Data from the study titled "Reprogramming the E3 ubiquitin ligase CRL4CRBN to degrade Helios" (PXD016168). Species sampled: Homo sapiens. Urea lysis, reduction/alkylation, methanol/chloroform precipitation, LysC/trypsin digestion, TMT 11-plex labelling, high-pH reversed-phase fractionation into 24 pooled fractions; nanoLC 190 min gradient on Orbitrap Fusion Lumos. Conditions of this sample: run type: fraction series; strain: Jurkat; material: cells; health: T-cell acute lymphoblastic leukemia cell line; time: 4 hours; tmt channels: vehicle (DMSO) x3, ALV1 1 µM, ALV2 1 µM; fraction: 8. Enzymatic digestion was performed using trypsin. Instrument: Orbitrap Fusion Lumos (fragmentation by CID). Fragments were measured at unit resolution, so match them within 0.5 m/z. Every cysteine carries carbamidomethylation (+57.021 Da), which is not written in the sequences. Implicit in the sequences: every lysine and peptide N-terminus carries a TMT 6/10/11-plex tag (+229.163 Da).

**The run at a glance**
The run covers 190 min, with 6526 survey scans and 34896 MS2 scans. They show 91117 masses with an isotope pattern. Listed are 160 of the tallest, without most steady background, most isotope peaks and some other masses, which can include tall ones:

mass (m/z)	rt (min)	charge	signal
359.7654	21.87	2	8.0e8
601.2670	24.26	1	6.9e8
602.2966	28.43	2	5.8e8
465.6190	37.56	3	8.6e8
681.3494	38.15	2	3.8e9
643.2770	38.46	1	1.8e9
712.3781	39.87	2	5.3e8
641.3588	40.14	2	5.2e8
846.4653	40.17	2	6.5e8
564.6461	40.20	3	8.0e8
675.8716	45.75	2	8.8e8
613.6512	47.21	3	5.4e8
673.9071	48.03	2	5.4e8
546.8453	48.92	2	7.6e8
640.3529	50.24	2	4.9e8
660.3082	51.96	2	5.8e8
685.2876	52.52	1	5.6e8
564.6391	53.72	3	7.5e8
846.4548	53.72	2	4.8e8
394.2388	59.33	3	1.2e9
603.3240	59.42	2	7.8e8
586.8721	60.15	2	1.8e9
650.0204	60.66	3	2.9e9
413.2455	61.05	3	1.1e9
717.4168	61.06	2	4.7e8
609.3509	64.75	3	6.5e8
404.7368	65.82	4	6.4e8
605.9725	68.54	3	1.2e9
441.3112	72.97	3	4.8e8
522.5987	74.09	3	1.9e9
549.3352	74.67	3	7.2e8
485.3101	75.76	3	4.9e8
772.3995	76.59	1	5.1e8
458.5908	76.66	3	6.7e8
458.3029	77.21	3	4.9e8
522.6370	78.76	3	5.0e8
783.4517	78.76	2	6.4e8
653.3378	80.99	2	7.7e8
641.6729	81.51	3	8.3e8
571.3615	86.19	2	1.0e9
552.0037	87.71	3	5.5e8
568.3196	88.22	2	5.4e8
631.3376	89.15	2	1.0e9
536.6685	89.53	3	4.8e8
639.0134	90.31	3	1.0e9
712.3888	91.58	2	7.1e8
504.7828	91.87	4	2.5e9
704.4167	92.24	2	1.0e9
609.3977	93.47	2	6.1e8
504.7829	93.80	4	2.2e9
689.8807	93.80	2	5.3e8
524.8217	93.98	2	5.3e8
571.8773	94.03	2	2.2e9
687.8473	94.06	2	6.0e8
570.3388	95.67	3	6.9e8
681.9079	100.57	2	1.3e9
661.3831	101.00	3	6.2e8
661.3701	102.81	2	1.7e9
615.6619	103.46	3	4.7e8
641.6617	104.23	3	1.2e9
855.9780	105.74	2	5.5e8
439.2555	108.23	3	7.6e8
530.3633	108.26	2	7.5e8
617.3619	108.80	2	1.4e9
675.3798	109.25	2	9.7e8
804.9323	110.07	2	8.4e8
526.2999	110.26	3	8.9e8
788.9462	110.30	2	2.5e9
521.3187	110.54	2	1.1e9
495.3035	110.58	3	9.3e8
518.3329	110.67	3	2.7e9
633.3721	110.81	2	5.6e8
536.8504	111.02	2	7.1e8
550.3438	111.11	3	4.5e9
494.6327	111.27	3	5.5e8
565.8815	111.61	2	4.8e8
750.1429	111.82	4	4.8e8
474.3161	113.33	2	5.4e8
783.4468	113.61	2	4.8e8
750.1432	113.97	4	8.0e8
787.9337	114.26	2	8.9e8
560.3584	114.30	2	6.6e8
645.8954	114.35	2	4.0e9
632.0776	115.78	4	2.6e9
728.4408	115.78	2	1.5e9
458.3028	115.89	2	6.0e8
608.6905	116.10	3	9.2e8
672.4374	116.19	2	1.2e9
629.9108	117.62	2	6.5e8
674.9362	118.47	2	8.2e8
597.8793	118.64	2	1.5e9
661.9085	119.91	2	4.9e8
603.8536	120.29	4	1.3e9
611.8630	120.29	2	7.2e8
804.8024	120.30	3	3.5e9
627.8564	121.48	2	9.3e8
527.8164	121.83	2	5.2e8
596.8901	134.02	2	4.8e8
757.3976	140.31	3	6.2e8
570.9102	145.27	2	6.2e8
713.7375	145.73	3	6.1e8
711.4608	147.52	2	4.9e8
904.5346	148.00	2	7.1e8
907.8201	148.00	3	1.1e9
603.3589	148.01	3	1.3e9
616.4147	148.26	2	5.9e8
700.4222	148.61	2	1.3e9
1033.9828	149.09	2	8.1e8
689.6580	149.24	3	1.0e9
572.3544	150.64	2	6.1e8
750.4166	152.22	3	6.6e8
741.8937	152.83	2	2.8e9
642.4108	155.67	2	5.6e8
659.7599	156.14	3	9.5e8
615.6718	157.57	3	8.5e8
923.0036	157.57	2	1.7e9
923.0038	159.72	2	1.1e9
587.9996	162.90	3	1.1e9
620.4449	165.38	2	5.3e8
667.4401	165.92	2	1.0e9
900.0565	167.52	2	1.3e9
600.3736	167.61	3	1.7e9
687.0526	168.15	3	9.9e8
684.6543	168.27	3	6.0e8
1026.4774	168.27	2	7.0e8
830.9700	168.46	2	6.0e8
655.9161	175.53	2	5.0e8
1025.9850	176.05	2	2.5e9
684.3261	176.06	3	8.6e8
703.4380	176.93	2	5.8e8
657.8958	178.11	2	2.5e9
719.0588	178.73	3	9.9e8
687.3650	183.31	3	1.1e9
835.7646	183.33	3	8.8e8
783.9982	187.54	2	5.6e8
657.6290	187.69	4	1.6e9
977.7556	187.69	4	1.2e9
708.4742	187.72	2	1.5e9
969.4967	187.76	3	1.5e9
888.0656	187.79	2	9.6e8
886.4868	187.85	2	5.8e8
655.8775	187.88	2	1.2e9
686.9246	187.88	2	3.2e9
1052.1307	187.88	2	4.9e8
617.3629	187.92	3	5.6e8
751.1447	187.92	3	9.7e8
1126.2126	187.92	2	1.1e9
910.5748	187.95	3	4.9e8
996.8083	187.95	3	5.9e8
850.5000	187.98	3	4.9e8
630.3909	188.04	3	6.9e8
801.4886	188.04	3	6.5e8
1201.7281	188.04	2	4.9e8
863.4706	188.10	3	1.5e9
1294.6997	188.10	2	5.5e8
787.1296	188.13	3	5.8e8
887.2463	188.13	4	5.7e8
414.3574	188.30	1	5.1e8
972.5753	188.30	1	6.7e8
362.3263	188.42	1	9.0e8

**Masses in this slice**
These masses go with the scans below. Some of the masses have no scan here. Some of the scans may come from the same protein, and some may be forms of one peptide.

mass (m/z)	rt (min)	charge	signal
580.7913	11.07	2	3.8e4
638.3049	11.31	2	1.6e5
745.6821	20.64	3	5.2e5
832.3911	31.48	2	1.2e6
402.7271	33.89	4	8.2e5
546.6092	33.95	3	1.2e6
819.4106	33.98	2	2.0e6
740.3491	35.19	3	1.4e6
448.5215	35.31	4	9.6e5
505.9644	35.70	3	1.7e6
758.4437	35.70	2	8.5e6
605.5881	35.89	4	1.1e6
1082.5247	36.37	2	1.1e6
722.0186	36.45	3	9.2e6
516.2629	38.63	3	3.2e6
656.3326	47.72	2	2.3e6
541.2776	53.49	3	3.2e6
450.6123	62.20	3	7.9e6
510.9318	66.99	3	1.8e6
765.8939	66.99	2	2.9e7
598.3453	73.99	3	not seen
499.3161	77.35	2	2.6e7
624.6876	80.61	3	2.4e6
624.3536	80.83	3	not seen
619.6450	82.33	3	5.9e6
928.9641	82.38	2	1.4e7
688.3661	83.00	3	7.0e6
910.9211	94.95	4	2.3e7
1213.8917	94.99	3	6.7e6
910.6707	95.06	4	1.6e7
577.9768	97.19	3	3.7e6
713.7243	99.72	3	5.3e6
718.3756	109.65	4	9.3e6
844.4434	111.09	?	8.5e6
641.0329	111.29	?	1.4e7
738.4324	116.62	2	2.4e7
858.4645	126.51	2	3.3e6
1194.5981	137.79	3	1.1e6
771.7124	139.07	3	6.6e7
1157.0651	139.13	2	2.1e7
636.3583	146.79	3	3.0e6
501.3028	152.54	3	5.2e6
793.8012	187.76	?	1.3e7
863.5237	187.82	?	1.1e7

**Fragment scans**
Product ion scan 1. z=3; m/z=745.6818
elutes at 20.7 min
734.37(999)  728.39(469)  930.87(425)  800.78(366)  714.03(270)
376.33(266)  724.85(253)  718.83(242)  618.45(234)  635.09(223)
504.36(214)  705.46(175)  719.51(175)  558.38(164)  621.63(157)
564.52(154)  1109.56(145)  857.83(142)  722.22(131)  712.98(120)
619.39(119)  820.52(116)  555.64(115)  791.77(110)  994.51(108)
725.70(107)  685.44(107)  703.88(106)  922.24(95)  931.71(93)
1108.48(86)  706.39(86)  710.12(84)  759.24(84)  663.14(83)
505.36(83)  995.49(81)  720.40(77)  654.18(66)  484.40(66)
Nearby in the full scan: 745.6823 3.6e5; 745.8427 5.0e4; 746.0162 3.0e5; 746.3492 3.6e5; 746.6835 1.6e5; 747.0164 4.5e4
What it could be:
  SGAIM(ox)CENCM(ox)TTNQK 0.99
Peak assignments: {"376.33": "y1", "484.40": "y6²⁺", "504.36": "y2", "505.36": "y2 iso1", "558.38": "b4", "564.52": "y7²⁺", "618.45": "y3", "619.39": "y3 iso1", "621.63": "y8²⁺", "635.09": "b9²⁺", "705.46": "b5", "706.39": "b5 iso1", "719.51": "y4", "720.40": "y4 iso1", "820.52": "y5", "930.87": "b14²⁺", "994.51": "b7", "995.49": "b7 iso1", "1108.48": "b8", "1109.56": "y7-H2O"}

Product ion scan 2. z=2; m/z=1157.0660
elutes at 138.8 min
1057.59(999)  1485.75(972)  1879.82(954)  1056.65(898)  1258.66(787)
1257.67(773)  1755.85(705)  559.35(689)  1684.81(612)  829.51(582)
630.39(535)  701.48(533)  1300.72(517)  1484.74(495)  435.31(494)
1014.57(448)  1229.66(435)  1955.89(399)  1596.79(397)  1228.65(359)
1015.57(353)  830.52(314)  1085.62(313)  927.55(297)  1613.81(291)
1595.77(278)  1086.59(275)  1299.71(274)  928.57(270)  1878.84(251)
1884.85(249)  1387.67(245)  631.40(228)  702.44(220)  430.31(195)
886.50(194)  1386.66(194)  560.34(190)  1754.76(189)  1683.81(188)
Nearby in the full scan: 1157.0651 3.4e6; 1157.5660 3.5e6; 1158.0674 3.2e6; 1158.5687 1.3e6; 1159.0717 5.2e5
What it could be:
  EAEAAQGQAGDETYLDIFR 0.99
Peak assignments: {"430.31": "b2", "435.31": "y3", "559.35": "b3", "560.34": "b3 iso1", "630.39": "b4", "631.40": "b4 iso1", "701.48": "b5", "702.44": "b5 iso1", "829.51": "b6", "830.52": "b6 iso1", "886.50": "b7", "927.55": "y7", "1014.57": "b8", "1015.57": "b8 iso1", "1056.65": "y8", "1085.62": "b9", "1228.65": "y10", "1257.67": "b11", "1299.71": "y11", "1386.66": "b12", "1484.74": "y13", "1595.77": "y14-NH3", "1683.81": "y15", "1754.76": "y16", "1878.84": "b16"}

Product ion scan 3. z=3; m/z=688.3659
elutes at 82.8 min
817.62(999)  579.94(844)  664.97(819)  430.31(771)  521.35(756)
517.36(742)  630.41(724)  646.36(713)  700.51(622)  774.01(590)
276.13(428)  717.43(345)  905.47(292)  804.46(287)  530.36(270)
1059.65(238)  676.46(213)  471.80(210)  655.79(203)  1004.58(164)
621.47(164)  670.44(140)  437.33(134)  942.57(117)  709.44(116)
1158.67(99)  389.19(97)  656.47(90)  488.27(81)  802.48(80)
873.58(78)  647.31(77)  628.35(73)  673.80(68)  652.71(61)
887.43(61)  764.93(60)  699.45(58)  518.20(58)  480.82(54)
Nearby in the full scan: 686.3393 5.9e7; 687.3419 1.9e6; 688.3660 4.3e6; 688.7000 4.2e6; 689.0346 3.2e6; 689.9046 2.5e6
What it could be:
  STPTSVASVVTSAESPASR 0.99
Peak assignments: {"430.31": "y4", "437.33": "b7²⁺", "480.82": "b8²⁺", "517.36": "y5", "518.20": "y5 iso1", "521.35": "b9-H2O²⁺", "530.36": "b9²⁺", "579.94": "b10²⁺", "621.47": "b11-H2O²⁺", "628.35": "y6-H2O", "630.41": "b11²⁺", "646.36": "y6", "647.31": "y6 iso1", "664.97": "b12-H2O²⁺", "673.80": "b12²⁺", "699.45": "y7-H2O", "700.51": "b13-H2O²⁺", "709.44": "b13²⁺", "717.43": "y7", "764.93": "b14-H2O²⁺", "774.01": "b14²⁺", "802.48": "b6", "804.46": "y8", "817.62": "b15²⁺", "873.58": "b7", "887.43": "y9-H2O", "905.47": "y9", "942.57": "b8-H2O", "1004.58": "y10", "1059.65": "b9", "1158.67": "b10"}

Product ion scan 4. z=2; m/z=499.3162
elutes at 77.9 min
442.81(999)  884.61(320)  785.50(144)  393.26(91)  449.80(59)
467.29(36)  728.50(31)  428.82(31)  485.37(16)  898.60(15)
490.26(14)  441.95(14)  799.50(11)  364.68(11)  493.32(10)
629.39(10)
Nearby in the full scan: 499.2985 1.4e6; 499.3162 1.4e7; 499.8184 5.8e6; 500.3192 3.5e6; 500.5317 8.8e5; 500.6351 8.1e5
What it could be: no confident match

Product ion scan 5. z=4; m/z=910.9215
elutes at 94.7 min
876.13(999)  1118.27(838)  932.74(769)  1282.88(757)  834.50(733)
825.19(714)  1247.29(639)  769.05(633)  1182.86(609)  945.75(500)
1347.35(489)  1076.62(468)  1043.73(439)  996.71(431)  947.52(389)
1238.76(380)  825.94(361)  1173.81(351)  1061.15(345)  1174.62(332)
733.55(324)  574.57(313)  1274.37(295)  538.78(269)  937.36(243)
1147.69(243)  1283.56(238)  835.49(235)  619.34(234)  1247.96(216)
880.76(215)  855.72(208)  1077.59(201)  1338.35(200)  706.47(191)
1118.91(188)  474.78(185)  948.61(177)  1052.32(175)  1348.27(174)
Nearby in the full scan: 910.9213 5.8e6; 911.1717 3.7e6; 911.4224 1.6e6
What it could be:
  FNQSQLEAEENEQITIADNHYCSSGQGQGR with an M+1 precursor 0.85
  another sequence or form 0.15
Peak assignments: {"538.78": "b7²⁺", "619.34": "b3", "706.47": "b4", "733.55": "y13²⁺", "769.05": "y14²⁺", "825.19": "y15²⁺ or b12²⁺", "834.50": "b5", "835.49": "b5 iso1", "855.72": "y23³⁺", "876.13": "y16²⁺", "932.74": "y17²⁺", "947.52": "b6", "948.61": "b6 iso1", "996.71": "y18²⁺", "1043.73": "b16-H2O²⁺", "1061.15": "y19²⁺", "1076.62": "b7", "1077.59": "b7 iso1", "1118.27": "y20²⁺", "1147.69": "b8", "1182.86": "y21²⁺", "1247.29": "y22²⁺", "1282.88": "y23²⁺", "1338.35": "y24-H2O²⁺", "1347.35": "y24²⁺"}

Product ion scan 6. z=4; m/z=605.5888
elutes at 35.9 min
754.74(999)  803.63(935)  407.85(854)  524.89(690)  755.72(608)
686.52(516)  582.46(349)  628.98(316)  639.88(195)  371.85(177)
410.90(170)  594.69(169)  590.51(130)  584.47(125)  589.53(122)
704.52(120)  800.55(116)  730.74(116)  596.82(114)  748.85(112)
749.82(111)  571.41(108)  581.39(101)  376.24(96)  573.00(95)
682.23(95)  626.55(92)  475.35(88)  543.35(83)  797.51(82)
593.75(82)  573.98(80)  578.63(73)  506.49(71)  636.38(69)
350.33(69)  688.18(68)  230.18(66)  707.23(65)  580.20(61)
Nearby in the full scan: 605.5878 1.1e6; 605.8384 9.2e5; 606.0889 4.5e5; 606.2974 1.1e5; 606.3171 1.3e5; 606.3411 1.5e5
What it could be:
  ALERDPTEDDVESKK 0.99
Peak assignments: {"350.33": "b4²⁺", "376.24": "y1", "407.85": "b5²⁺", "410.90": "y3²⁺", "475.35": "y4²⁺", "524.89": "y5²⁺", "543.35": "b3", "571.41": "b8²⁺", "582.46": "y6²⁺", "626.55": "y12³⁺", "628.98": "b9²⁺", "639.88": "y7²⁺", "682.23": "b14³⁺ or b4-NH3", "686.52": "b10²⁺", "704.52": "y8²⁺", "707.23": "y14³⁺", "754.74": "y9²⁺", "797.51": "b5-NH3", "800.55": "b12²⁺", "803.63": "y10²⁺"}

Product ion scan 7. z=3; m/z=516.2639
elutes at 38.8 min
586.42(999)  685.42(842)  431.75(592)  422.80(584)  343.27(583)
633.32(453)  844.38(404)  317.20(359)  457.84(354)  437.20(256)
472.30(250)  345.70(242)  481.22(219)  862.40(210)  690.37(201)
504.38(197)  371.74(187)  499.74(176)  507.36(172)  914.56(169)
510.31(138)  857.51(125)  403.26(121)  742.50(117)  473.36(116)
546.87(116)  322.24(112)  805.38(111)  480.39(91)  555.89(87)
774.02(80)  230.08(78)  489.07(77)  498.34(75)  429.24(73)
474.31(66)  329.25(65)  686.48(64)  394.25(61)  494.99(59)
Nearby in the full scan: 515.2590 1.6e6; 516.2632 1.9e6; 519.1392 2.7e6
What it could be:
  GEGLVGDGPVDM(ox)R 0.99
Peak assignments: {"317.20": "y5²⁺", "322.24": "y2", "343.27": "b5²⁺", "345.70": "y6²⁺", "371.74": "b6²⁺", "394.25": "y7-H2O²⁺", "403.26": "y7²⁺", "429.24": "b7²⁺", "431.75": "y8²⁺", "437.20": "y3", "457.84": "b8²⁺", "472.30": "y9-H2O²⁺", "481.22": "y9²⁺", "510.31": "precursor-H2O³⁺", "546.87": "b10-H2O²⁺", "555.89": "b10²⁺", "586.42": "b4", "633.32": "y5", "685.42": "b5", "686.48": "b5 iso1", "690.37": "y6", "742.50": "b6", "805.38": "y7", "857.51": "b7", "862.40": "y8", "914.56": "b8"}

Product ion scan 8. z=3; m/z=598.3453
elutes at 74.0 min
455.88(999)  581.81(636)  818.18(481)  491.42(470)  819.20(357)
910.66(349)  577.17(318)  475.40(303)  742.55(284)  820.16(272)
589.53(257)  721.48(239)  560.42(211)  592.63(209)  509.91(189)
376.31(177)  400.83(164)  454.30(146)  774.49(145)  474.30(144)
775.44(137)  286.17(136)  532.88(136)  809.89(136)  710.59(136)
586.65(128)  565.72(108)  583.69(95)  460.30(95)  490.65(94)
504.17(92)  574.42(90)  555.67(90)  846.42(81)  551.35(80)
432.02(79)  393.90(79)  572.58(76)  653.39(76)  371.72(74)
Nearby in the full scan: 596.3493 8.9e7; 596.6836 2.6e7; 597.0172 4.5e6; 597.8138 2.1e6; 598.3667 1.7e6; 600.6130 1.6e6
What it could be:
  KVNFATWNQAR 0.99
Peak assignments: {"400.83": "b3²⁺", "474.30": "b4²⁺", "509.91": "b5²⁺", "551.35": "b6-H2O²⁺", "560.42": "b6²⁺", "592.63": "precursor-H2O³⁺", "653.39": "b7²⁺", "710.59": "b8²⁺", "774.49": "b9²⁺", "809.89": "b10²⁺", "846.42": "y7"}

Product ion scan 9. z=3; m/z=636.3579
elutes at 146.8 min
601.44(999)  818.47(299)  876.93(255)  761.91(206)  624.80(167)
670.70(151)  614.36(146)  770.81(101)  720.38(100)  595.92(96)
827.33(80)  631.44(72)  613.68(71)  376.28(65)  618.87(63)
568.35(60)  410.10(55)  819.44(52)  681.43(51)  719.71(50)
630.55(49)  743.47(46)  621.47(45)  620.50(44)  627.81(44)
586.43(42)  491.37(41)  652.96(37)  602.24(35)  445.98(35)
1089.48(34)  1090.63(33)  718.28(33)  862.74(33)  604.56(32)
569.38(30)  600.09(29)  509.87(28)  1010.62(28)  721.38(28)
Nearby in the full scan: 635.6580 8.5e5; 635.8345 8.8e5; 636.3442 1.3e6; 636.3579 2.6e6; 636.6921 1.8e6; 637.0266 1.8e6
What it could be:
  SPSELFAQHIVTIVH 0.99
Peak assignments: {"568.35": "y5", "569.38": "y5 iso1", "670.70": "b10²⁺", "681.43": "y6", "720.38": "b11²⁺", "743.47": "b5", "761.91": "b12-NH3²⁺ or b12-H2O²⁺", "770.81": "b12²⁺", "818.47": "y7", "819.44": "y7 iso1", "876.93": "b14²⁺", "1089.48": "b8"}

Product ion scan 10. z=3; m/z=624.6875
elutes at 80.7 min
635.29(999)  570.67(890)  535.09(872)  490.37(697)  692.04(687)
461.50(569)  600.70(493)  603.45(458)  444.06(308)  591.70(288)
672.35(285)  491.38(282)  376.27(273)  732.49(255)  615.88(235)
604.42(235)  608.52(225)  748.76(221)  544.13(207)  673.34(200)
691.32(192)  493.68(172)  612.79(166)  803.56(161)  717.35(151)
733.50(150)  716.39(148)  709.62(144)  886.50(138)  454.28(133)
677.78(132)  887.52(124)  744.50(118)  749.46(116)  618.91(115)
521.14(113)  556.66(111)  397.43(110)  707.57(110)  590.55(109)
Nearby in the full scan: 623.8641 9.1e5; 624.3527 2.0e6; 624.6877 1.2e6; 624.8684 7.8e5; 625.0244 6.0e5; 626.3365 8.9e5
What it could be:
  SHPEIQFAEINK with an M+1 precursor 0.99
Peak assignments: {"376.27": "y1", "397.43": "b5²⁺", "454.28": "b2", "461.50": "b6²⁺", "490.37": "y2", "491.38": "y2 iso1", "535.09": "b7²⁺", "570.67": "b8²⁺", "603.45": "y3", "604.42": "y3 iso1", "635.29": "b9²⁺", "691.32": "b10²⁺", "709.62": "y10²⁺", "732.49": "y4", "733.50": "y4 iso1", "748.76": "b11²⁺", "803.56": "y5"}

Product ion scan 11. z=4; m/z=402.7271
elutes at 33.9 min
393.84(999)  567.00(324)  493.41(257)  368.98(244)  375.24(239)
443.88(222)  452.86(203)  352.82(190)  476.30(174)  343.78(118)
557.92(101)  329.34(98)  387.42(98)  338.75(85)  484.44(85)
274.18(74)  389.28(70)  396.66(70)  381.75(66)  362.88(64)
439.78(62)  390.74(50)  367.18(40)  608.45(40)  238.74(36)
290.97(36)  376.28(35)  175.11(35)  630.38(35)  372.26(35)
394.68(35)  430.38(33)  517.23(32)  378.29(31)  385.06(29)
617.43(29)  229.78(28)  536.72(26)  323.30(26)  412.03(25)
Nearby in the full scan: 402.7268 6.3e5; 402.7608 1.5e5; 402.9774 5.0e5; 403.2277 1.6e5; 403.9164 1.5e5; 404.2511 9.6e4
What it could be:
  HLSHPPSFTTVR 0.99
Peak assignments: {"175.11": "y1", "274.18": "y2", "329.34": "b7³⁺", "352.82": "b4²⁺", "367.18": "b1", "375.24": "y3", "376.28": "y3 iso1", "443.88": "y8-H2O²⁺", "452.86": "y8²⁺", "476.30": "y4", "484.44": "b7-H2O²⁺", "493.41": "b7²⁺", "557.92": "b8-H2O²⁺", "567.00": "b8²⁺", "617.43": "b9²⁺"}

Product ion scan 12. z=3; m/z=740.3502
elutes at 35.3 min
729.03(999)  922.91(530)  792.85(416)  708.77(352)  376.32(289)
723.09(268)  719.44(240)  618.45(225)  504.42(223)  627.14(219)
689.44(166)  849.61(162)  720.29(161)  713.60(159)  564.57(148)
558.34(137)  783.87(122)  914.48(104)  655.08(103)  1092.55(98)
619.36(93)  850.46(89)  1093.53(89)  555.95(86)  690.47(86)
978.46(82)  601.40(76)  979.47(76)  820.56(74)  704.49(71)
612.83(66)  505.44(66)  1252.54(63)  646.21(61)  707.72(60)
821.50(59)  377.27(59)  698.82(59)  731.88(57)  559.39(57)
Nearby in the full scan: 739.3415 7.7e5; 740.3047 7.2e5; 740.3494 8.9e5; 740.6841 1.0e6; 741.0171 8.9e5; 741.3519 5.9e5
Compared with scan 1, the neutral mass is about 15.99 Da lighter. Shared peaks include scan 1's b4, y1, y2, y3, y4, y5 and y7²⁺. Moved by the same mass, divided by the ion's charge: that scan's b5 to 689.44, b7 to 978.46, b8 to 1092.55, b9²⁺ to 627.14.
What it could be:
  SGAIMCENCM(ox)TTNQK 0.99
Peak assignments: {"376.32": "y1", "377.27": "y1 iso1", "504.42": "y2", "505.44": "y2 iso1", "558.34": "b4", "559.39": "b4 iso1", "564.57": "y7²⁺", "601.40": "y3-NH3", "618.45": "y3", "619.36": "y3 iso1", "627.14": "b9²⁺", "689.44": "b5", "690.47": "b5 iso1", "719.44": "y4", "820.56": "y5", "849.61": "b6 or b13-H2O²⁺", "914.48": "y13-H2O²⁺", "978.46": "b7", "1092.55": "b8", "1252.54": "b9"}

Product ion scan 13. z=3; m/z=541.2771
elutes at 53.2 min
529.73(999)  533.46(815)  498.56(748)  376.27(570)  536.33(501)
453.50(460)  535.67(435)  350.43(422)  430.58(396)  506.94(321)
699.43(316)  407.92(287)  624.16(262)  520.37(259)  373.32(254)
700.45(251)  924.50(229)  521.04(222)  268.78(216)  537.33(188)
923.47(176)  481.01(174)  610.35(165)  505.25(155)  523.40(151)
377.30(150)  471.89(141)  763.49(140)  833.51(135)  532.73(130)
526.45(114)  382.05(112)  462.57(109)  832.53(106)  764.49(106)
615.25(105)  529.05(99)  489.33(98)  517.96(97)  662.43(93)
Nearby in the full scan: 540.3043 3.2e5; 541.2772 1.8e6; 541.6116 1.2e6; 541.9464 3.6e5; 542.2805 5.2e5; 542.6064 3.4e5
What it could be:
  MVTTTCYCK 0.99
Peak assignments: {"268.78": "y2²⁺", "350.43": "y3²⁺", "373.32": "b5-H2O²⁺", "376.27": "y1", "377.30": "y1 iso1", "430.58": "y4²⁺", "453.50": "b6-H2O²⁺", "462.57": "b6²⁺", "471.89": "y5-H2O²⁺", "481.01": "y5²⁺", "533.46": "a3", "535.67": "precursor-H2O³⁺", "536.33": "y2", "537.33": "y2 iso1", "624.16": "b8²⁺", "662.43": "b4", "699.43": "y3", "763.49": "b5", "923.47": "b6"}

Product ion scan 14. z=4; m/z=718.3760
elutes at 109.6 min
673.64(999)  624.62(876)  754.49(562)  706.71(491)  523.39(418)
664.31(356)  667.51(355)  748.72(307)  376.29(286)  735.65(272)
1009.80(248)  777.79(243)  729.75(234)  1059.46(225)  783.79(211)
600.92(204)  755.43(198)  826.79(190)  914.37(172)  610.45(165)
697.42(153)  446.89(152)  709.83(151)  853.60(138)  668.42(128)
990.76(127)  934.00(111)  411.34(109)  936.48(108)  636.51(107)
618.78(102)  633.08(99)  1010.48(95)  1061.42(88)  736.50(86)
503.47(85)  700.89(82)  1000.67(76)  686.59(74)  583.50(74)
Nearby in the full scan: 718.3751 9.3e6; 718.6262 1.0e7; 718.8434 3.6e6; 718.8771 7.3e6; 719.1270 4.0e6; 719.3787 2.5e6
What it could be:
  NPENHALCVLNGHNAFVSGSFK 0.99
Peak assignments: {"376.29": "y1", "411.34": "b5²⁺", "446.89": "b6²⁺", "503.47": "b7²⁺", "523.39": "y2", "583.50": "b8²⁺", "600.92": "b14³⁺", "610.45": "y3", "624.62": "b15³⁺", "633.08": "b9²⁺", "667.51": "y4", "668.42": "y4 iso1", "673.64": "b16³⁺", "706.71": "b17³⁺", "735.65": "b18³⁺", "754.49": "y5", "755.43": "y5 iso1", "783.79": "b20³⁺", "853.60": "y6", "1000.67": "y7", "1009.80": "b16²⁺"}

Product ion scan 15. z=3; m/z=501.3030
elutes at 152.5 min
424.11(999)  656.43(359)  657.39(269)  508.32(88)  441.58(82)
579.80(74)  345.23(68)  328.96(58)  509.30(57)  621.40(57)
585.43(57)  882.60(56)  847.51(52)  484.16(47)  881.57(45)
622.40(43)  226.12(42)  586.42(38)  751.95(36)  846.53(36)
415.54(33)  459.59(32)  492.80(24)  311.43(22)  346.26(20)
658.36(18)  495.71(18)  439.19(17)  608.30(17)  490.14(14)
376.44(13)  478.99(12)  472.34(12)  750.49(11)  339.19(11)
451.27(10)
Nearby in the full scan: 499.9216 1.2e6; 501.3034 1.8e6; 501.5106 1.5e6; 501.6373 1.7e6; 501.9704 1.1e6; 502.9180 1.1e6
What it could be:
  LEIAPQIYGLR 0.99
Peak assignments: {"311.43": "y5²⁺", "345.23": "y3", "424.11": "y7²⁺", "441.58": "b6²⁺", "459.59": "y8²⁺", "472.34": "b2", "508.32": "y4", "585.43": "b3", "621.40": "y5", "656.43": "b4", "846.53": "y7", "881.57": "b6"}

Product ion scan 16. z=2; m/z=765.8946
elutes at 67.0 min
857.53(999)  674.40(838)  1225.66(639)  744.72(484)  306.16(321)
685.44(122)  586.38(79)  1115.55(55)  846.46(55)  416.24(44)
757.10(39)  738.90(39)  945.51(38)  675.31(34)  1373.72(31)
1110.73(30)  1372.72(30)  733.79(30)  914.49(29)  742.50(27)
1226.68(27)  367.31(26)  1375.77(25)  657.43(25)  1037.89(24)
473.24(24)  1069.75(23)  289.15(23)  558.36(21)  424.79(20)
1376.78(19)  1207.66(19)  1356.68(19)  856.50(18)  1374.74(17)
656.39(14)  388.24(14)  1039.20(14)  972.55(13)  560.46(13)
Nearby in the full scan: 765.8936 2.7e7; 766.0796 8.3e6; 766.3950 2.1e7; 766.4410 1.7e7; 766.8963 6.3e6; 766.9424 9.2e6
Compared with scan 7, the neutral mass is about 16.00 Da lighter. Recurring here: that scan's b4, b5, b6, b7 and b8. Shifted by that mass: that scan's y2 to 306.16, y6 to 674.40, y8 to 846.46.
What it could be:
  GEGLVGDGPVDMR 0.99
Peak assignments: {"289.15": "y2-NH3", "306.16": "y2", "388.24": "a2", "416.24": "b2", "586.38": "b4", "656.39": "y6-H2O", "674.40": "y6", "675.31": "y6 iso1", "685.44": "b5", "742.50": "b6", "757.10": "precursor-H2O²⁺", "846.46": "y8", "857.53": "b7", "914.49": "b8", "945.51": "y9", "1110.73": "b10", "1115.55": "y11", "1207.66": "b11-H2O", "1225.66": "b11", "1356.68": "b12"}

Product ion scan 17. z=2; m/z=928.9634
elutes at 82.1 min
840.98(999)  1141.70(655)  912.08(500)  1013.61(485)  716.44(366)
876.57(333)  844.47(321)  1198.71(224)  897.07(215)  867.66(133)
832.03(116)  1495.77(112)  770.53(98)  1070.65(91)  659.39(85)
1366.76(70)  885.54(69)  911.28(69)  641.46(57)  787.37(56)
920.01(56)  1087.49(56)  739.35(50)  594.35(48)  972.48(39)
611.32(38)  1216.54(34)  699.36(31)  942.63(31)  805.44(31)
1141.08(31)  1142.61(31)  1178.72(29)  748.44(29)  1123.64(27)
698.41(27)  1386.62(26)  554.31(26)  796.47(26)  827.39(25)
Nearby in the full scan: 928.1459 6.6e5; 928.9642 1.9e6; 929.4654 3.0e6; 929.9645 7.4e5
What it could be:
  LQGLEDGAGAGPAENAAS 0.99
Peak assignments: {"641.46": "b4", "659.39": "y7", "698.41": "y8-H2O", "699.36": "y8-NH3", "716.44": "y8", "770.53": "b5", "787.37": "y9", "827.39": "y10-NH3", "844.47": "y10", "867.66": "b6-H2O", "885.54": "b6", "920.01": "precursor-H2O²⁺", "942.63": "b7", "972.48": "y12", "1013.61": "b8", "1070.65": "b9", "1087.49": "y13", "1123.64": "b10-H2O", "1141.70": "b10", "1142.61": "b10 iso1", "1198.71": "b11", "1216.54": "y14", "1366.76": "b13", "1386.62": "y16", "1495.77": "b14"}

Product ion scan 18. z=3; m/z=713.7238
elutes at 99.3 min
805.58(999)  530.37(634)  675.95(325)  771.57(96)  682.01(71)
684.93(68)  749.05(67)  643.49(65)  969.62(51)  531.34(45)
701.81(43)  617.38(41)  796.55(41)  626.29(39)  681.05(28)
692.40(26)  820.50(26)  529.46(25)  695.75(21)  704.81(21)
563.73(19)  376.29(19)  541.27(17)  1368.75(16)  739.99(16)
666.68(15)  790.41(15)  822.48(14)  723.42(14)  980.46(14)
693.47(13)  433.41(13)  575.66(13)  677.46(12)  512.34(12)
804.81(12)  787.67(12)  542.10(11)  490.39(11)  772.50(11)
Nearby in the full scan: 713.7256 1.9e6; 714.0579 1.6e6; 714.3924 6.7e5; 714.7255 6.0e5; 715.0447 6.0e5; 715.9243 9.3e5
What it could be:
  M(ox)LSSGVCTSTVQLPGK 0.99
Peak assignments: {"530.37": "y3", "531.34": "y3 iso1", "643.49": "y4", "675.95": "b11-H2O²⁺", "684.93": "b11²⁺", "749.05": "b12²⁺", "771.57": "y5", "772.50": "y5 iso1", "796.55": "b13-H2O²⁺", "805.58": "b13²⁺", "820.50": "b6", "1368.75": "b11"}

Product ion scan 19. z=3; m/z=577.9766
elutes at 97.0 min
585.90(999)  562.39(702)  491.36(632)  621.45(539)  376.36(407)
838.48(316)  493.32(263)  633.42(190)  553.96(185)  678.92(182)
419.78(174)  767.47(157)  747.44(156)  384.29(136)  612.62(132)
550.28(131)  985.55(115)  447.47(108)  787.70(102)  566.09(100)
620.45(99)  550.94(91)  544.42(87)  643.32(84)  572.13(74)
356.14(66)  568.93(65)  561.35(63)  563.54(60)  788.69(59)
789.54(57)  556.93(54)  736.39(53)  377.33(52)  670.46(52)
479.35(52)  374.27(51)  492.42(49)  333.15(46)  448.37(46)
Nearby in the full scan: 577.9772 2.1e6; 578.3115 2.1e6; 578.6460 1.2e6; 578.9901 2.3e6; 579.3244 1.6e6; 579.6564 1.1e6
What it could be:
  YNIM(ox)AFNAADK 0.99
Peak assignments: {"374.27": "y5²⁺", "376.36": "y1", "377.33": "y1 iso1", "384.29": "b4²⁺", "419.78": "b5²⁺", "479.35": "a2", "491.36": "y2", "492.42": "y2 iso1", "493.32": "b6²⁺", "544.42": "y3-H2O", "550.28": "b7²⁺", "556.93": "y8²⁺", "562.39": "y3", "563.54": "y3 iso1", "572.13": "precursor-H2O³⁺", "585.90": "b8²⁺", "620.45": "b3", "621.45": "b9²⁺", "633.42": "y4", "678.92": "b10²⁺", "747.44": "y5", "767.47": "b4", "838.48": "b5", "985.55": "b6"}

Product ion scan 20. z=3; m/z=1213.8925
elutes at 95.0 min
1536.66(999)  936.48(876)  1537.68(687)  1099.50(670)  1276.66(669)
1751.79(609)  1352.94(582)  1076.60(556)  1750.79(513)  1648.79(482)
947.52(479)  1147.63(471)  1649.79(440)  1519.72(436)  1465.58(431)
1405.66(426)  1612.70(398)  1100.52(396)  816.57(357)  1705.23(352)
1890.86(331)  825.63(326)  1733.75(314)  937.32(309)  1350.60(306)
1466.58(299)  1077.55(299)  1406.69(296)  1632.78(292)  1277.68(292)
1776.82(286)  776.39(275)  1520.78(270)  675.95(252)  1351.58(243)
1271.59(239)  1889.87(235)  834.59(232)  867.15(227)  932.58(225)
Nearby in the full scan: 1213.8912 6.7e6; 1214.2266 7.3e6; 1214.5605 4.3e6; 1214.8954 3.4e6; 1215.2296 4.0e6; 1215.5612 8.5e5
What it could be:
  FNQSQLEAEENEQITIADNHYCSSGQGQGR 0.99
Peak assignments: {"675.95": "y12²⁺", "776.39": "y8", "825.63": "y15²⁺", "834.59": "b5", "867.15": "y16-H2O²⁺", "932.58": "y17²⁺", "936.48": "y9", "937.32": "y9 iso1", "947.52": "b6", "1076.60": "b7", "1077.55": "b7 iso1", "1099.50": "y10", "1100.52": "y10 iso1", "1147.63": "b8", "1271.59": "b20²⁺", "1276.66": "b9", "1277.68": "b9 iso1", "1350.60": "y12", "1351.58": "y12 iso1", "1352.94": "b21²⁺", "1405.66": "b10", "1406.69": "b10 iso1", "1465.58": "y13", "1466.58": "y13 iso1", "1519.72": "b11 or b24²⁺", "1536.66": "y14", "1537.68": "y14 iso1", "1612.70": "b26²⁺", "1648.79": "b12", "1705.23": "b28²⁺", "1733.75": "b29²⁺ or y16-NH3", "1750.79": "y16", "1751.79": "y16 iso1", "1776.82": "b13", "1889.87": "b14", "1890.86": "b14 iso1"}

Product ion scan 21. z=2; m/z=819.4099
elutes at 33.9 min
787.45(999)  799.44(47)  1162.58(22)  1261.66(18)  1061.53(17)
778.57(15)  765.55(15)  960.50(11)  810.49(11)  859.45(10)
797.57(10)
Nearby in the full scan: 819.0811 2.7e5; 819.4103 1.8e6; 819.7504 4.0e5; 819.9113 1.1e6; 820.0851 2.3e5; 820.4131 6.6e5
What it could be:
  M(ox)VTTTCYCK 0.90
Peak assignments: {"1162.58": "y7"}

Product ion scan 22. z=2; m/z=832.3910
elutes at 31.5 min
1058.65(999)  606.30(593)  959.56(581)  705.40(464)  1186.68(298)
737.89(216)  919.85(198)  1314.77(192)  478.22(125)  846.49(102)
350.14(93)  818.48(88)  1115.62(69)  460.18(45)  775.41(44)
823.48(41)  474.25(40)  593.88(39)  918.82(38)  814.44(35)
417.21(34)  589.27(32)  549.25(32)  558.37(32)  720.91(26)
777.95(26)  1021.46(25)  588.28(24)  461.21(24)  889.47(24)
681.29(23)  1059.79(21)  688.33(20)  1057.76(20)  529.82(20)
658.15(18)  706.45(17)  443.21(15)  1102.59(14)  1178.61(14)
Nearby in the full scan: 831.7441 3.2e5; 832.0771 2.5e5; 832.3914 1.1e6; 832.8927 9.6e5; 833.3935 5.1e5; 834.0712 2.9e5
What it could be:
  QQCEAIVGAQCGN 0.99
Peak assignments: {"350.14": "y3", "460.18": "y4-H2O", "478.22": "y4", "549.25": "y5", "588.28": "y6-H2O", "589.27": "y6-NH3", "606.30": "y6", "688.33": "y7-NH3", "705.40": "y7", "706.45": "y7 iso1", "775.41": "b4", "818.48": "y8", "823.48": "precursor-H2O²⁺", "846.49": "b5", "889.47": "y9", "959.56": "b6", "1058.65": "b7", "1059.79": "b7 iso1", "1115.62": "b8", "1186.68": "b9", "1314.77": "b10"}

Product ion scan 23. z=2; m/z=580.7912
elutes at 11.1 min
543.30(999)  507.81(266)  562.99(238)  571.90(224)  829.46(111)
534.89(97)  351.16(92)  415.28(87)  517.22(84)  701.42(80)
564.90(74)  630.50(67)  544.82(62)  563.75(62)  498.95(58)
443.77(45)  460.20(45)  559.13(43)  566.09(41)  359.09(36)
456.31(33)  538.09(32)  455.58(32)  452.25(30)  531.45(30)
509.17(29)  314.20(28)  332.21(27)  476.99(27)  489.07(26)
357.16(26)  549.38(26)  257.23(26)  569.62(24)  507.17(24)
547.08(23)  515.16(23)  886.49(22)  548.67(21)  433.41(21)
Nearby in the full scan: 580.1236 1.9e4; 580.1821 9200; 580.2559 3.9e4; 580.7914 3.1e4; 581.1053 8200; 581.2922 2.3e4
Compared with scan 2, this peptide measures about 1152.55 Da lighter. Recurring here: that scan's b4, b5, b6 and b7. Moved by the same mass: scan 2's y13 to 332.21 (y4 here).
What it could be:
  EAEAAQGQAG 0.99
Peak assignments: {"257.23": "y3-H2O", "314.20": "y4-H2O", "332.21": "y4", "460.20": "y5", "571.90": "precursor-H2O²⁺", "630.50": "b4", "701.42": "b5", "829.46": "b6", "886.49": "b7"}

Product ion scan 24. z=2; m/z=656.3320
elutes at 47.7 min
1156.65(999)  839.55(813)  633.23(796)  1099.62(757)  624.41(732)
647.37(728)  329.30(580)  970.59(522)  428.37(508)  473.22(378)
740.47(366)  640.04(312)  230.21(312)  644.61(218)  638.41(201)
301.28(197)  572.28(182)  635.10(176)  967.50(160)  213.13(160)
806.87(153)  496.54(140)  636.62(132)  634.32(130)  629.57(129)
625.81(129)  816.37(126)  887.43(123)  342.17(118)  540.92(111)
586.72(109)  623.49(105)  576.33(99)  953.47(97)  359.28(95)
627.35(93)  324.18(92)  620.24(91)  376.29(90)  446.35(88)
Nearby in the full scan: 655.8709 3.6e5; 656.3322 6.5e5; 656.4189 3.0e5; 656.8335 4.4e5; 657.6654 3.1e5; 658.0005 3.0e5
What it could be:
  EGPGGLVMEGH 0.99
Peak assignments: {"213.13": "y2", "324.18": "y3-H2O", "342.17": "y3", "359.28": "b1", "473.22": "y4", "572.28": "y5", "627.35": "b5", "647.37": "precursor-H2O²⁺", "740.47": "b6", "839.55": "b7", "953.47": "y10", "970.59": "b8", "1099.62": "b9", "1156.65": "b10"}

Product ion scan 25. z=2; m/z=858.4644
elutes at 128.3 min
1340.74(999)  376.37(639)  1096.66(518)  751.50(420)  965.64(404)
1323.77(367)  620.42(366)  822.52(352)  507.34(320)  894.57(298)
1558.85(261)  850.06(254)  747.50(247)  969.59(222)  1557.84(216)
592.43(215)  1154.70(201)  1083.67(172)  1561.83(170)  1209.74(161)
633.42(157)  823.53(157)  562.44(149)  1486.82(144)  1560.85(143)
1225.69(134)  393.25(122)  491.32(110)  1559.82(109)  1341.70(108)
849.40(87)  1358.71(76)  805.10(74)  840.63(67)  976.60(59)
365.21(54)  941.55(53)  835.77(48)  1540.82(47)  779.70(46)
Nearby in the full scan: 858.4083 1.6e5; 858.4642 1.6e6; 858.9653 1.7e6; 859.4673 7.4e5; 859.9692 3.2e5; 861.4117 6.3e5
Relative to scan 19, the neutral mass is about 15.99 Da lighter. Shared peaks include scan 19's b3, y1, y2, y3, y4 and y5. Moved by the same mass: that scan's b4 to 751.50, b5 to 822.52, b6 to 969.59.
What it could be:
  YNIMAFNAADK 0.99
Peak assignments: {"376.37": "y1", "393.25": "b1", "491.32": "y2", "507.34": "b2", "562.44": "y3", "592.43": "a3", "620.42": "b3", "633.42": "y4", "747.50": "y5", "751.50": "b4", "822.52": "b5", "823.53": "b5 iso1", "849.40": "precursor-H2O²⁺", "894.57": "y6", "941.55": "a6", "965.64": "y7", "969.59": "b6", "1083.67": "b7", "1096.66": "y8", "1154.70": "b8", "1209.74": "y9", "1225.69": "b9", "1323.77": "y10", "1340.74": "b10", "1341.70": "b10 iso1"}

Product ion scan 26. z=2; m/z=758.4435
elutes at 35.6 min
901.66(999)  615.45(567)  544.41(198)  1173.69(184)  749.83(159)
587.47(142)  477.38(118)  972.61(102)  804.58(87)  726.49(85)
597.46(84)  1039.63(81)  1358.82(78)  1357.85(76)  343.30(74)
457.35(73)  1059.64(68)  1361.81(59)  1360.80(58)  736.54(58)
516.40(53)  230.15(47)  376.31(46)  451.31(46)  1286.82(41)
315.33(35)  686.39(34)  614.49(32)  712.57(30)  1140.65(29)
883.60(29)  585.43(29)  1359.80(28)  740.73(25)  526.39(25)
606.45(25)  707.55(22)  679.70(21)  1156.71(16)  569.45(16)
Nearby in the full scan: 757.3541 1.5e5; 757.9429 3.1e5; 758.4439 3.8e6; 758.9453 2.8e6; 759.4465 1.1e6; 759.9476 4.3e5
What it could be:
  INSAPPTETK 0.99
Peak assignments: {"315.33": "a1", "343.30": "b1", "376.31": "y1", "451.31": "y6²⁺", "457.35": "b2", "477.38": "y2", "516.40": "a3", "526.39": "b3-H2O", "544.41": "b3", "587.47": "a4 or y9²⁺", "597.46": "b4-H2O", "606.45": "y3", "615.45": "b4", "707.55": "y4", "712.57": "b5", "749.83": "precursor-H2O²⁺", "804.58": "y5", "883.60": "y6-H2O", "901.66": "y6", "972.61": "y7", "1039.63": "b8", "1059.64": "y8", "1140.65": "b9", "1156.71": "y9-NH3", "1173.69": "y9"}

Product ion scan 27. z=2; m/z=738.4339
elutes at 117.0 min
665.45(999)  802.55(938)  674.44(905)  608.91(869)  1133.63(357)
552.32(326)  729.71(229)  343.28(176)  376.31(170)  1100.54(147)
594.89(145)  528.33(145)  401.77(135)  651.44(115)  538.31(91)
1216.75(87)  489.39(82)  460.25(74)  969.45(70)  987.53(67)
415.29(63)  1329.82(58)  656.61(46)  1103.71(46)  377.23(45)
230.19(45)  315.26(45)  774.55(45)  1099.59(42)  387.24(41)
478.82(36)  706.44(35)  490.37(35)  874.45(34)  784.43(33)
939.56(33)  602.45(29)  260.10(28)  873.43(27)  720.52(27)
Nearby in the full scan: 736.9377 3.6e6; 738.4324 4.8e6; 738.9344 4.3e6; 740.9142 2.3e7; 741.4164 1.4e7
What it could be:
  LPPHQPGFILQ 0.99
Peak assignments: {"260.10": "y2", "315.26": "a1", "343.28": "b1", "401.77": "b5²⁺", "478.82": "b7²⁺", "552.32": "b8²⁺", "608.91": "b9²⁺", "665.45": "b10²⁺", "674.44": "y6 or b4", "729.71": "precursor-H2O²⁺", "774.55": "a5", "802.55": "y7 or b5", "1103.71": "b8", "1133.63": "y10", "1216.75": "b9", "1329.82": "b10"}

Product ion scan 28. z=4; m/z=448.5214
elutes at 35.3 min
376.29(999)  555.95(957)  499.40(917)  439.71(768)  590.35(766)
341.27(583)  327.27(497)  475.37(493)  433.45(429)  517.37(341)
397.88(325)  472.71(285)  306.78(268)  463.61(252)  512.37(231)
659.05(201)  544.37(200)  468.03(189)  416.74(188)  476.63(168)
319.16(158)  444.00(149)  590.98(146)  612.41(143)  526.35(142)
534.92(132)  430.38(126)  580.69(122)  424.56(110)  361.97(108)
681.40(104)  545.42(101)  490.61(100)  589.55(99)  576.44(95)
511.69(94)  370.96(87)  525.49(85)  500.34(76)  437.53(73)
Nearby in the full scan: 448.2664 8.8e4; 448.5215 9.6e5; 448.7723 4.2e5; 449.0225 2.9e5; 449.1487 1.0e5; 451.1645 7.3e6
What it could be:
  VNTHLASVQHVK 0.99
Peak assignments: {"341.27": "b4²⁺", "370.96": "y4²⁺ or y8³⁺", "376.29": "y1", "397.88": "b5²⁺", "433.45": "b6²⁺", "439.71": "b10³⁺", "475.37": "y2", "499.40": "y7²⁺", "526.35": "b8²⁺ or b3-H2O", "544.37": "b3", "555.95": "y8²⁺", "590.35": "b9²⁺", "612.41": "y3", "659.05": "b10²⁺", "681.40": "b4"}

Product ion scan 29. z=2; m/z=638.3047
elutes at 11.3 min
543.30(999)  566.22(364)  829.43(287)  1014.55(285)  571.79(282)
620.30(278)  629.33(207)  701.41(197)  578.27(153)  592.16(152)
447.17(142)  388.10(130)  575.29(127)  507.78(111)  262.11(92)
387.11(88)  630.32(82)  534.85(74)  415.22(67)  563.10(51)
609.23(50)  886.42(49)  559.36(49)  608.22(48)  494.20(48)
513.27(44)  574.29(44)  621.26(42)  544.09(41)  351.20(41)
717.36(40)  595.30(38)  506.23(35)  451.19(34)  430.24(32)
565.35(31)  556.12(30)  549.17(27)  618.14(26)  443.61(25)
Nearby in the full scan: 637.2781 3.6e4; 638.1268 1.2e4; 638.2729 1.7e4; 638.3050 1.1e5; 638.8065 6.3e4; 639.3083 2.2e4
Against scan 23, the neutral mass is about 115.03 Da heavier. The peaks in common include that scan's b4, b5, b6 and b7. Moved by the same mass: scan 23's y4 to 447.17 (y5 here), y5 to 575.29 (y6 here).
What it could be:
  EAEAAQGQAGD 0.99
Peak assignments: {"262.11": "y3", "430.24": "b2", "447.17": "y5", "559.36": "b3", "575.29": "y6", "629.33": "precursor-H2O²⁺", "630.32": "b4", "701.41": "b5", "717.36": "y8", "829.43": "b6", "886.42": "b7", "1014.55": "b8"}

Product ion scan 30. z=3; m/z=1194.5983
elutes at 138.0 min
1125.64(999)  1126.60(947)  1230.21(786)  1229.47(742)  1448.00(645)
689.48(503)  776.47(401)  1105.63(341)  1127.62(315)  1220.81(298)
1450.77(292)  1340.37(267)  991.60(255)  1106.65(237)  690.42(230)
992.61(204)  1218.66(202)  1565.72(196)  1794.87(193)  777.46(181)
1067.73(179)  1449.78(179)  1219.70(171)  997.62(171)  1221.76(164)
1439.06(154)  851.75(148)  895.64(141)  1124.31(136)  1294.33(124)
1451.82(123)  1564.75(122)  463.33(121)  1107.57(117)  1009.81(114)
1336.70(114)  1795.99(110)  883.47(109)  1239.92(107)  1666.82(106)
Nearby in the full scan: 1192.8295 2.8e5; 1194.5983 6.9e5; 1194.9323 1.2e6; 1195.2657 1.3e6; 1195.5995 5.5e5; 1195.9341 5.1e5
What it could be:
  FYSQQNQPNLDTQSGPESLLNSQSPESK 0.90
Peak assignments: {"463.33": "y2", "689.48": "y4", "690.42": "y4 iso1", "776.47": "y5", "777.46": "y5 iso1", "851.75": "y14²⁺", "883.47": "b5", "991.60": "y7", "992.61": "y7 iso1", "997.62": "b6", "1009.81": "y17²⁺", "1105.63": "y8", "1106.65": "y8 iso1", "1125.64": "b7", "1218.66": "y9", "1219.70": "y9 iso1", "1229.47": "y21²⁺", "1230.21": "b20-H2O²⁺", "1336.70": "b9", "1449.78": "b10", "1564.75": "b11"}

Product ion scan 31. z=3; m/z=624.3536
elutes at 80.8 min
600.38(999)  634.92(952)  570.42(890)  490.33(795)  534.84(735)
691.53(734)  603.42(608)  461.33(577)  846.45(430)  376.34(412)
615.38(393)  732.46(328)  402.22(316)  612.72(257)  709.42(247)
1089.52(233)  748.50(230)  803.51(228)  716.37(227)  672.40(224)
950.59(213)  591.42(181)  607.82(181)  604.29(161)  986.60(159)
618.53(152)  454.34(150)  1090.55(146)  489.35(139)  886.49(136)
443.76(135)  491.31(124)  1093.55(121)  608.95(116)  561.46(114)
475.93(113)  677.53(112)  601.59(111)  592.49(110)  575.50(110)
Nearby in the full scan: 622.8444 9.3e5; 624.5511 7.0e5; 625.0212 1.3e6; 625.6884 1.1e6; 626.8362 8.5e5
What it could be:
  SHPEIQFAEINK 0.99
Peak assignments: {"376.34": "y1", "402.22": "y5²⁺", "454.34": "b2", "461.33": "b6²⁺", "475.93": "y6²⁺", "490.33": "y2", "491.31": "y2 iso1", "534.84": "b7²⁺", "561.46": "b8-H2O²⁺", "570.42": "b8²⁺", "603.42": "y3", "604.29": "y3 iso1", "618.53": "precursor-H2O³⁺", "634.92": "b9²⁺", "691.53": "b10²⁺", "709.42": "y10²⁺", "732.46": "y4", "748.50": "b11²⁺", "803.51": "y5", "950.59": "y6"}

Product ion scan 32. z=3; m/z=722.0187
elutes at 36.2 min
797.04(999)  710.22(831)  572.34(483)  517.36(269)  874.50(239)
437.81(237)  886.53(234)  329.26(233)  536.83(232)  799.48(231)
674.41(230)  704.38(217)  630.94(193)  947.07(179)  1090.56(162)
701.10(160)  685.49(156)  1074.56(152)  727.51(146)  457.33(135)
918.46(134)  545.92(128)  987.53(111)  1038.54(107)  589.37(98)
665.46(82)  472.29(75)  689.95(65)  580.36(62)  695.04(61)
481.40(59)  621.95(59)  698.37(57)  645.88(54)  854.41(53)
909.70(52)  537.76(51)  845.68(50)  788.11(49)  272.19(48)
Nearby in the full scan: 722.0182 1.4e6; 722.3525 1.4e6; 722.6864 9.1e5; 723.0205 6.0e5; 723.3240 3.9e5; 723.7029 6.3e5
What it could be:
  TGEPLM(ox)SESTSNIDQGPR 0.99
Peak assignments: {"272.19": "y2", "329.26": "y3", "437.81": "b6²⁺", "457.33": "y4", "481.40": "b7²⁺", "517.36": "b3", "545.92": "b8²⁺", "572.34": "y5", "580.36": "b9-H2O²⁺", "589.37": "b9²⁺", "630.94": "b10-H2O²⁺", "645.88": "y12²⁺", "674.41": "b11-H2O²⁺", "685.49": "y6", "727.51": "b5", "788.11": "b13-H2O²⁺", "797.04": "b13²⁺", "799.48": "y7", "845.68": "b14-H2O²⁺", "854.41": "b14²⁺", "874.50": "b6", "886.53": "y8", "909.70": "b15-H2O²⁺", "918.46": "b15²⁺", "947.07": "b16²⁺", "987.53": "y9", "1074.56": "y10", "1090.56": "b8"}

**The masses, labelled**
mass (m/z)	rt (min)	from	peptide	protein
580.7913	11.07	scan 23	EAEAAQGQAG	ACAP1
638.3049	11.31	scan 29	EAEAAQGQAGD	ACAP1
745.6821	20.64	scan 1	SGAIM(ox)CENCM(ox)TTNQK	GATAD2A
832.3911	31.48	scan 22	QQCEAIVGAQCGN	NSUN6
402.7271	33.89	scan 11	HLSHPPSFTTVR	NSUN6
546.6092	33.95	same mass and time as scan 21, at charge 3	M(ox)VTTTCYCK	NFXL1
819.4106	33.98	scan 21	M(ox)VTTTCYCK	NFXL1
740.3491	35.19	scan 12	SGAIMCENCM(ox)TTNQK	GATAD2A
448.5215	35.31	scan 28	VNTHLASVQHVK	NSUN6
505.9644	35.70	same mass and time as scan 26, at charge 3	INSAPPTETK	BAZ1A
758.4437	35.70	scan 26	INSAPPTETK	BAZ1A
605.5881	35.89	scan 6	ALERDPTEDDVESKK	GATAD2A
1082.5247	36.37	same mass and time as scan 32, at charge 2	TGEPLM(ox)SESTSNIDQGPR	BAZ1A
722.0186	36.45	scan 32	TGEPLM(ox)SESTSNIDQGPR	BAZ1A
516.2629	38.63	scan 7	GEGLVGDGPVDM(ox)R	GATAD2A
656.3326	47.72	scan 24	EGPGGLVMEGH	ACAP1
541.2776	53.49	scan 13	MVTTTCYCK	NFXL1
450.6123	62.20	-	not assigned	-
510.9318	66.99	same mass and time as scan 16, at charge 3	GEGLVGDGPVDMR	GATAD2A
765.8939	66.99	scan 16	GEGLVGDGPVDMR	GATAD2A
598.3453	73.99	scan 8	KVNFATWNQAR	GTF2F1
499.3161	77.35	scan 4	not assigned	-
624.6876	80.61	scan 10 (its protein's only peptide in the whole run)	SHPEIQFAEINK with an M+1 precursor	DZIP3 (rests on one peptide)
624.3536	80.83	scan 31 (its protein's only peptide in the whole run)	SHPEIQFAEINK	DZIP3 (rests on one peptide)
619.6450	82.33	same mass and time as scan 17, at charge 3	LQGLEDGAGAGPAENAAS	KPTN
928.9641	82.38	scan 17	LQGLEDGAGAGPAENAAS	KPTN
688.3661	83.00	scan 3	STPTSVASVVTSAESPASR	GATAD2A
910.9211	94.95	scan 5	FNQSQLEAEENEQITIADNHYCSSGQGQGR with an M+1 precursor	TBC1D5
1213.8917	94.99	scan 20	FNQSQLEAEENEQITIADNHYCSSGQGQGR	TBC1D5
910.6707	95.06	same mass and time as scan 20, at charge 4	FNQSQLEAEENEQITIADNHYCSSGQGQGR	TBC1D5
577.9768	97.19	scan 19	YNIM(ox)AFNAADK	GTF2F1
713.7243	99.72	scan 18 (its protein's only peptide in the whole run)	M(ox)LSSGVCTSTVQLPGK	RDH11 (rests on one peptide)
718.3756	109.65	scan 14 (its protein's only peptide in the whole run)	NPENHALCVLNGHNAFVSGSFK	GTF3C3 (rests on one peptide)
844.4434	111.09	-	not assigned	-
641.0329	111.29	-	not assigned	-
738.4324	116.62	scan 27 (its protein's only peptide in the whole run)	LPPHQPGFILQ	VPS37B (rests on one peptide)
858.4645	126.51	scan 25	YNIMAFNAADK	GTF2F1
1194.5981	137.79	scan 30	FYSQQNQPNLDTQSGPESLLNSQSPESK	ZMYM3
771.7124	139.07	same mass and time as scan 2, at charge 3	EAEAAQGQAGDETYLDIFR	ACAP1
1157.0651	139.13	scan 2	EAEAAQGQAGDETYLDIFR	ACAP1
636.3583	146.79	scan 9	SPSELFAQHIVTIVH	THRAP3
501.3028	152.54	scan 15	LEIAPQIYGLR	TBC1D5
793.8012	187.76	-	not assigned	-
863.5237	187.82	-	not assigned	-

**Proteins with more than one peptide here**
- Scans 1, 3, 6, 7, 12 and 16: 4 peptides of Transcriptional repressor p66-alpha (GATAD2A, Q86YP4). These scans cover residues 14-28, 74-86, 326-344 and 433-447 of its 633 residues.
- Scans 2, 23, 24 and 29: 4 peptides of Arf-GAP with coiled-coil, ANK repeat and PH domain-containing protein 1 (ACAP1, Q15027). These scans cover residues 261-271 and 699-717 of its 740 residues.
- Scans 5, 15 and 20: 2 peptides of TBC1 domain family member 5 (TBC1D5, Q92609). These scans cover residues 323-333 and 655-684 of its 795 residues.
- Scans 8, 19 and 25: 2 peptides of General transcription factor IIF subunit 1 (GTF2F1, P35269). These scans cover residues 26-46 of its 517 residues.
- Scans 11, 22 and 28: 3 peptides of tRNA (cytosine(72)-C(5))-methyltransferase NSUN6 (NSUN6, Q8TEA1). These scans cover residues 45-68 and 110-122 of its 469 residues.
- Scans 26 and 32: 2 peptides of Bromodomain adjacent to zinc finger domain protein 1A (BAZ1A, Q9NRL2). These scans cover residues 859-876 and 1318-1327 of its 1556 residues.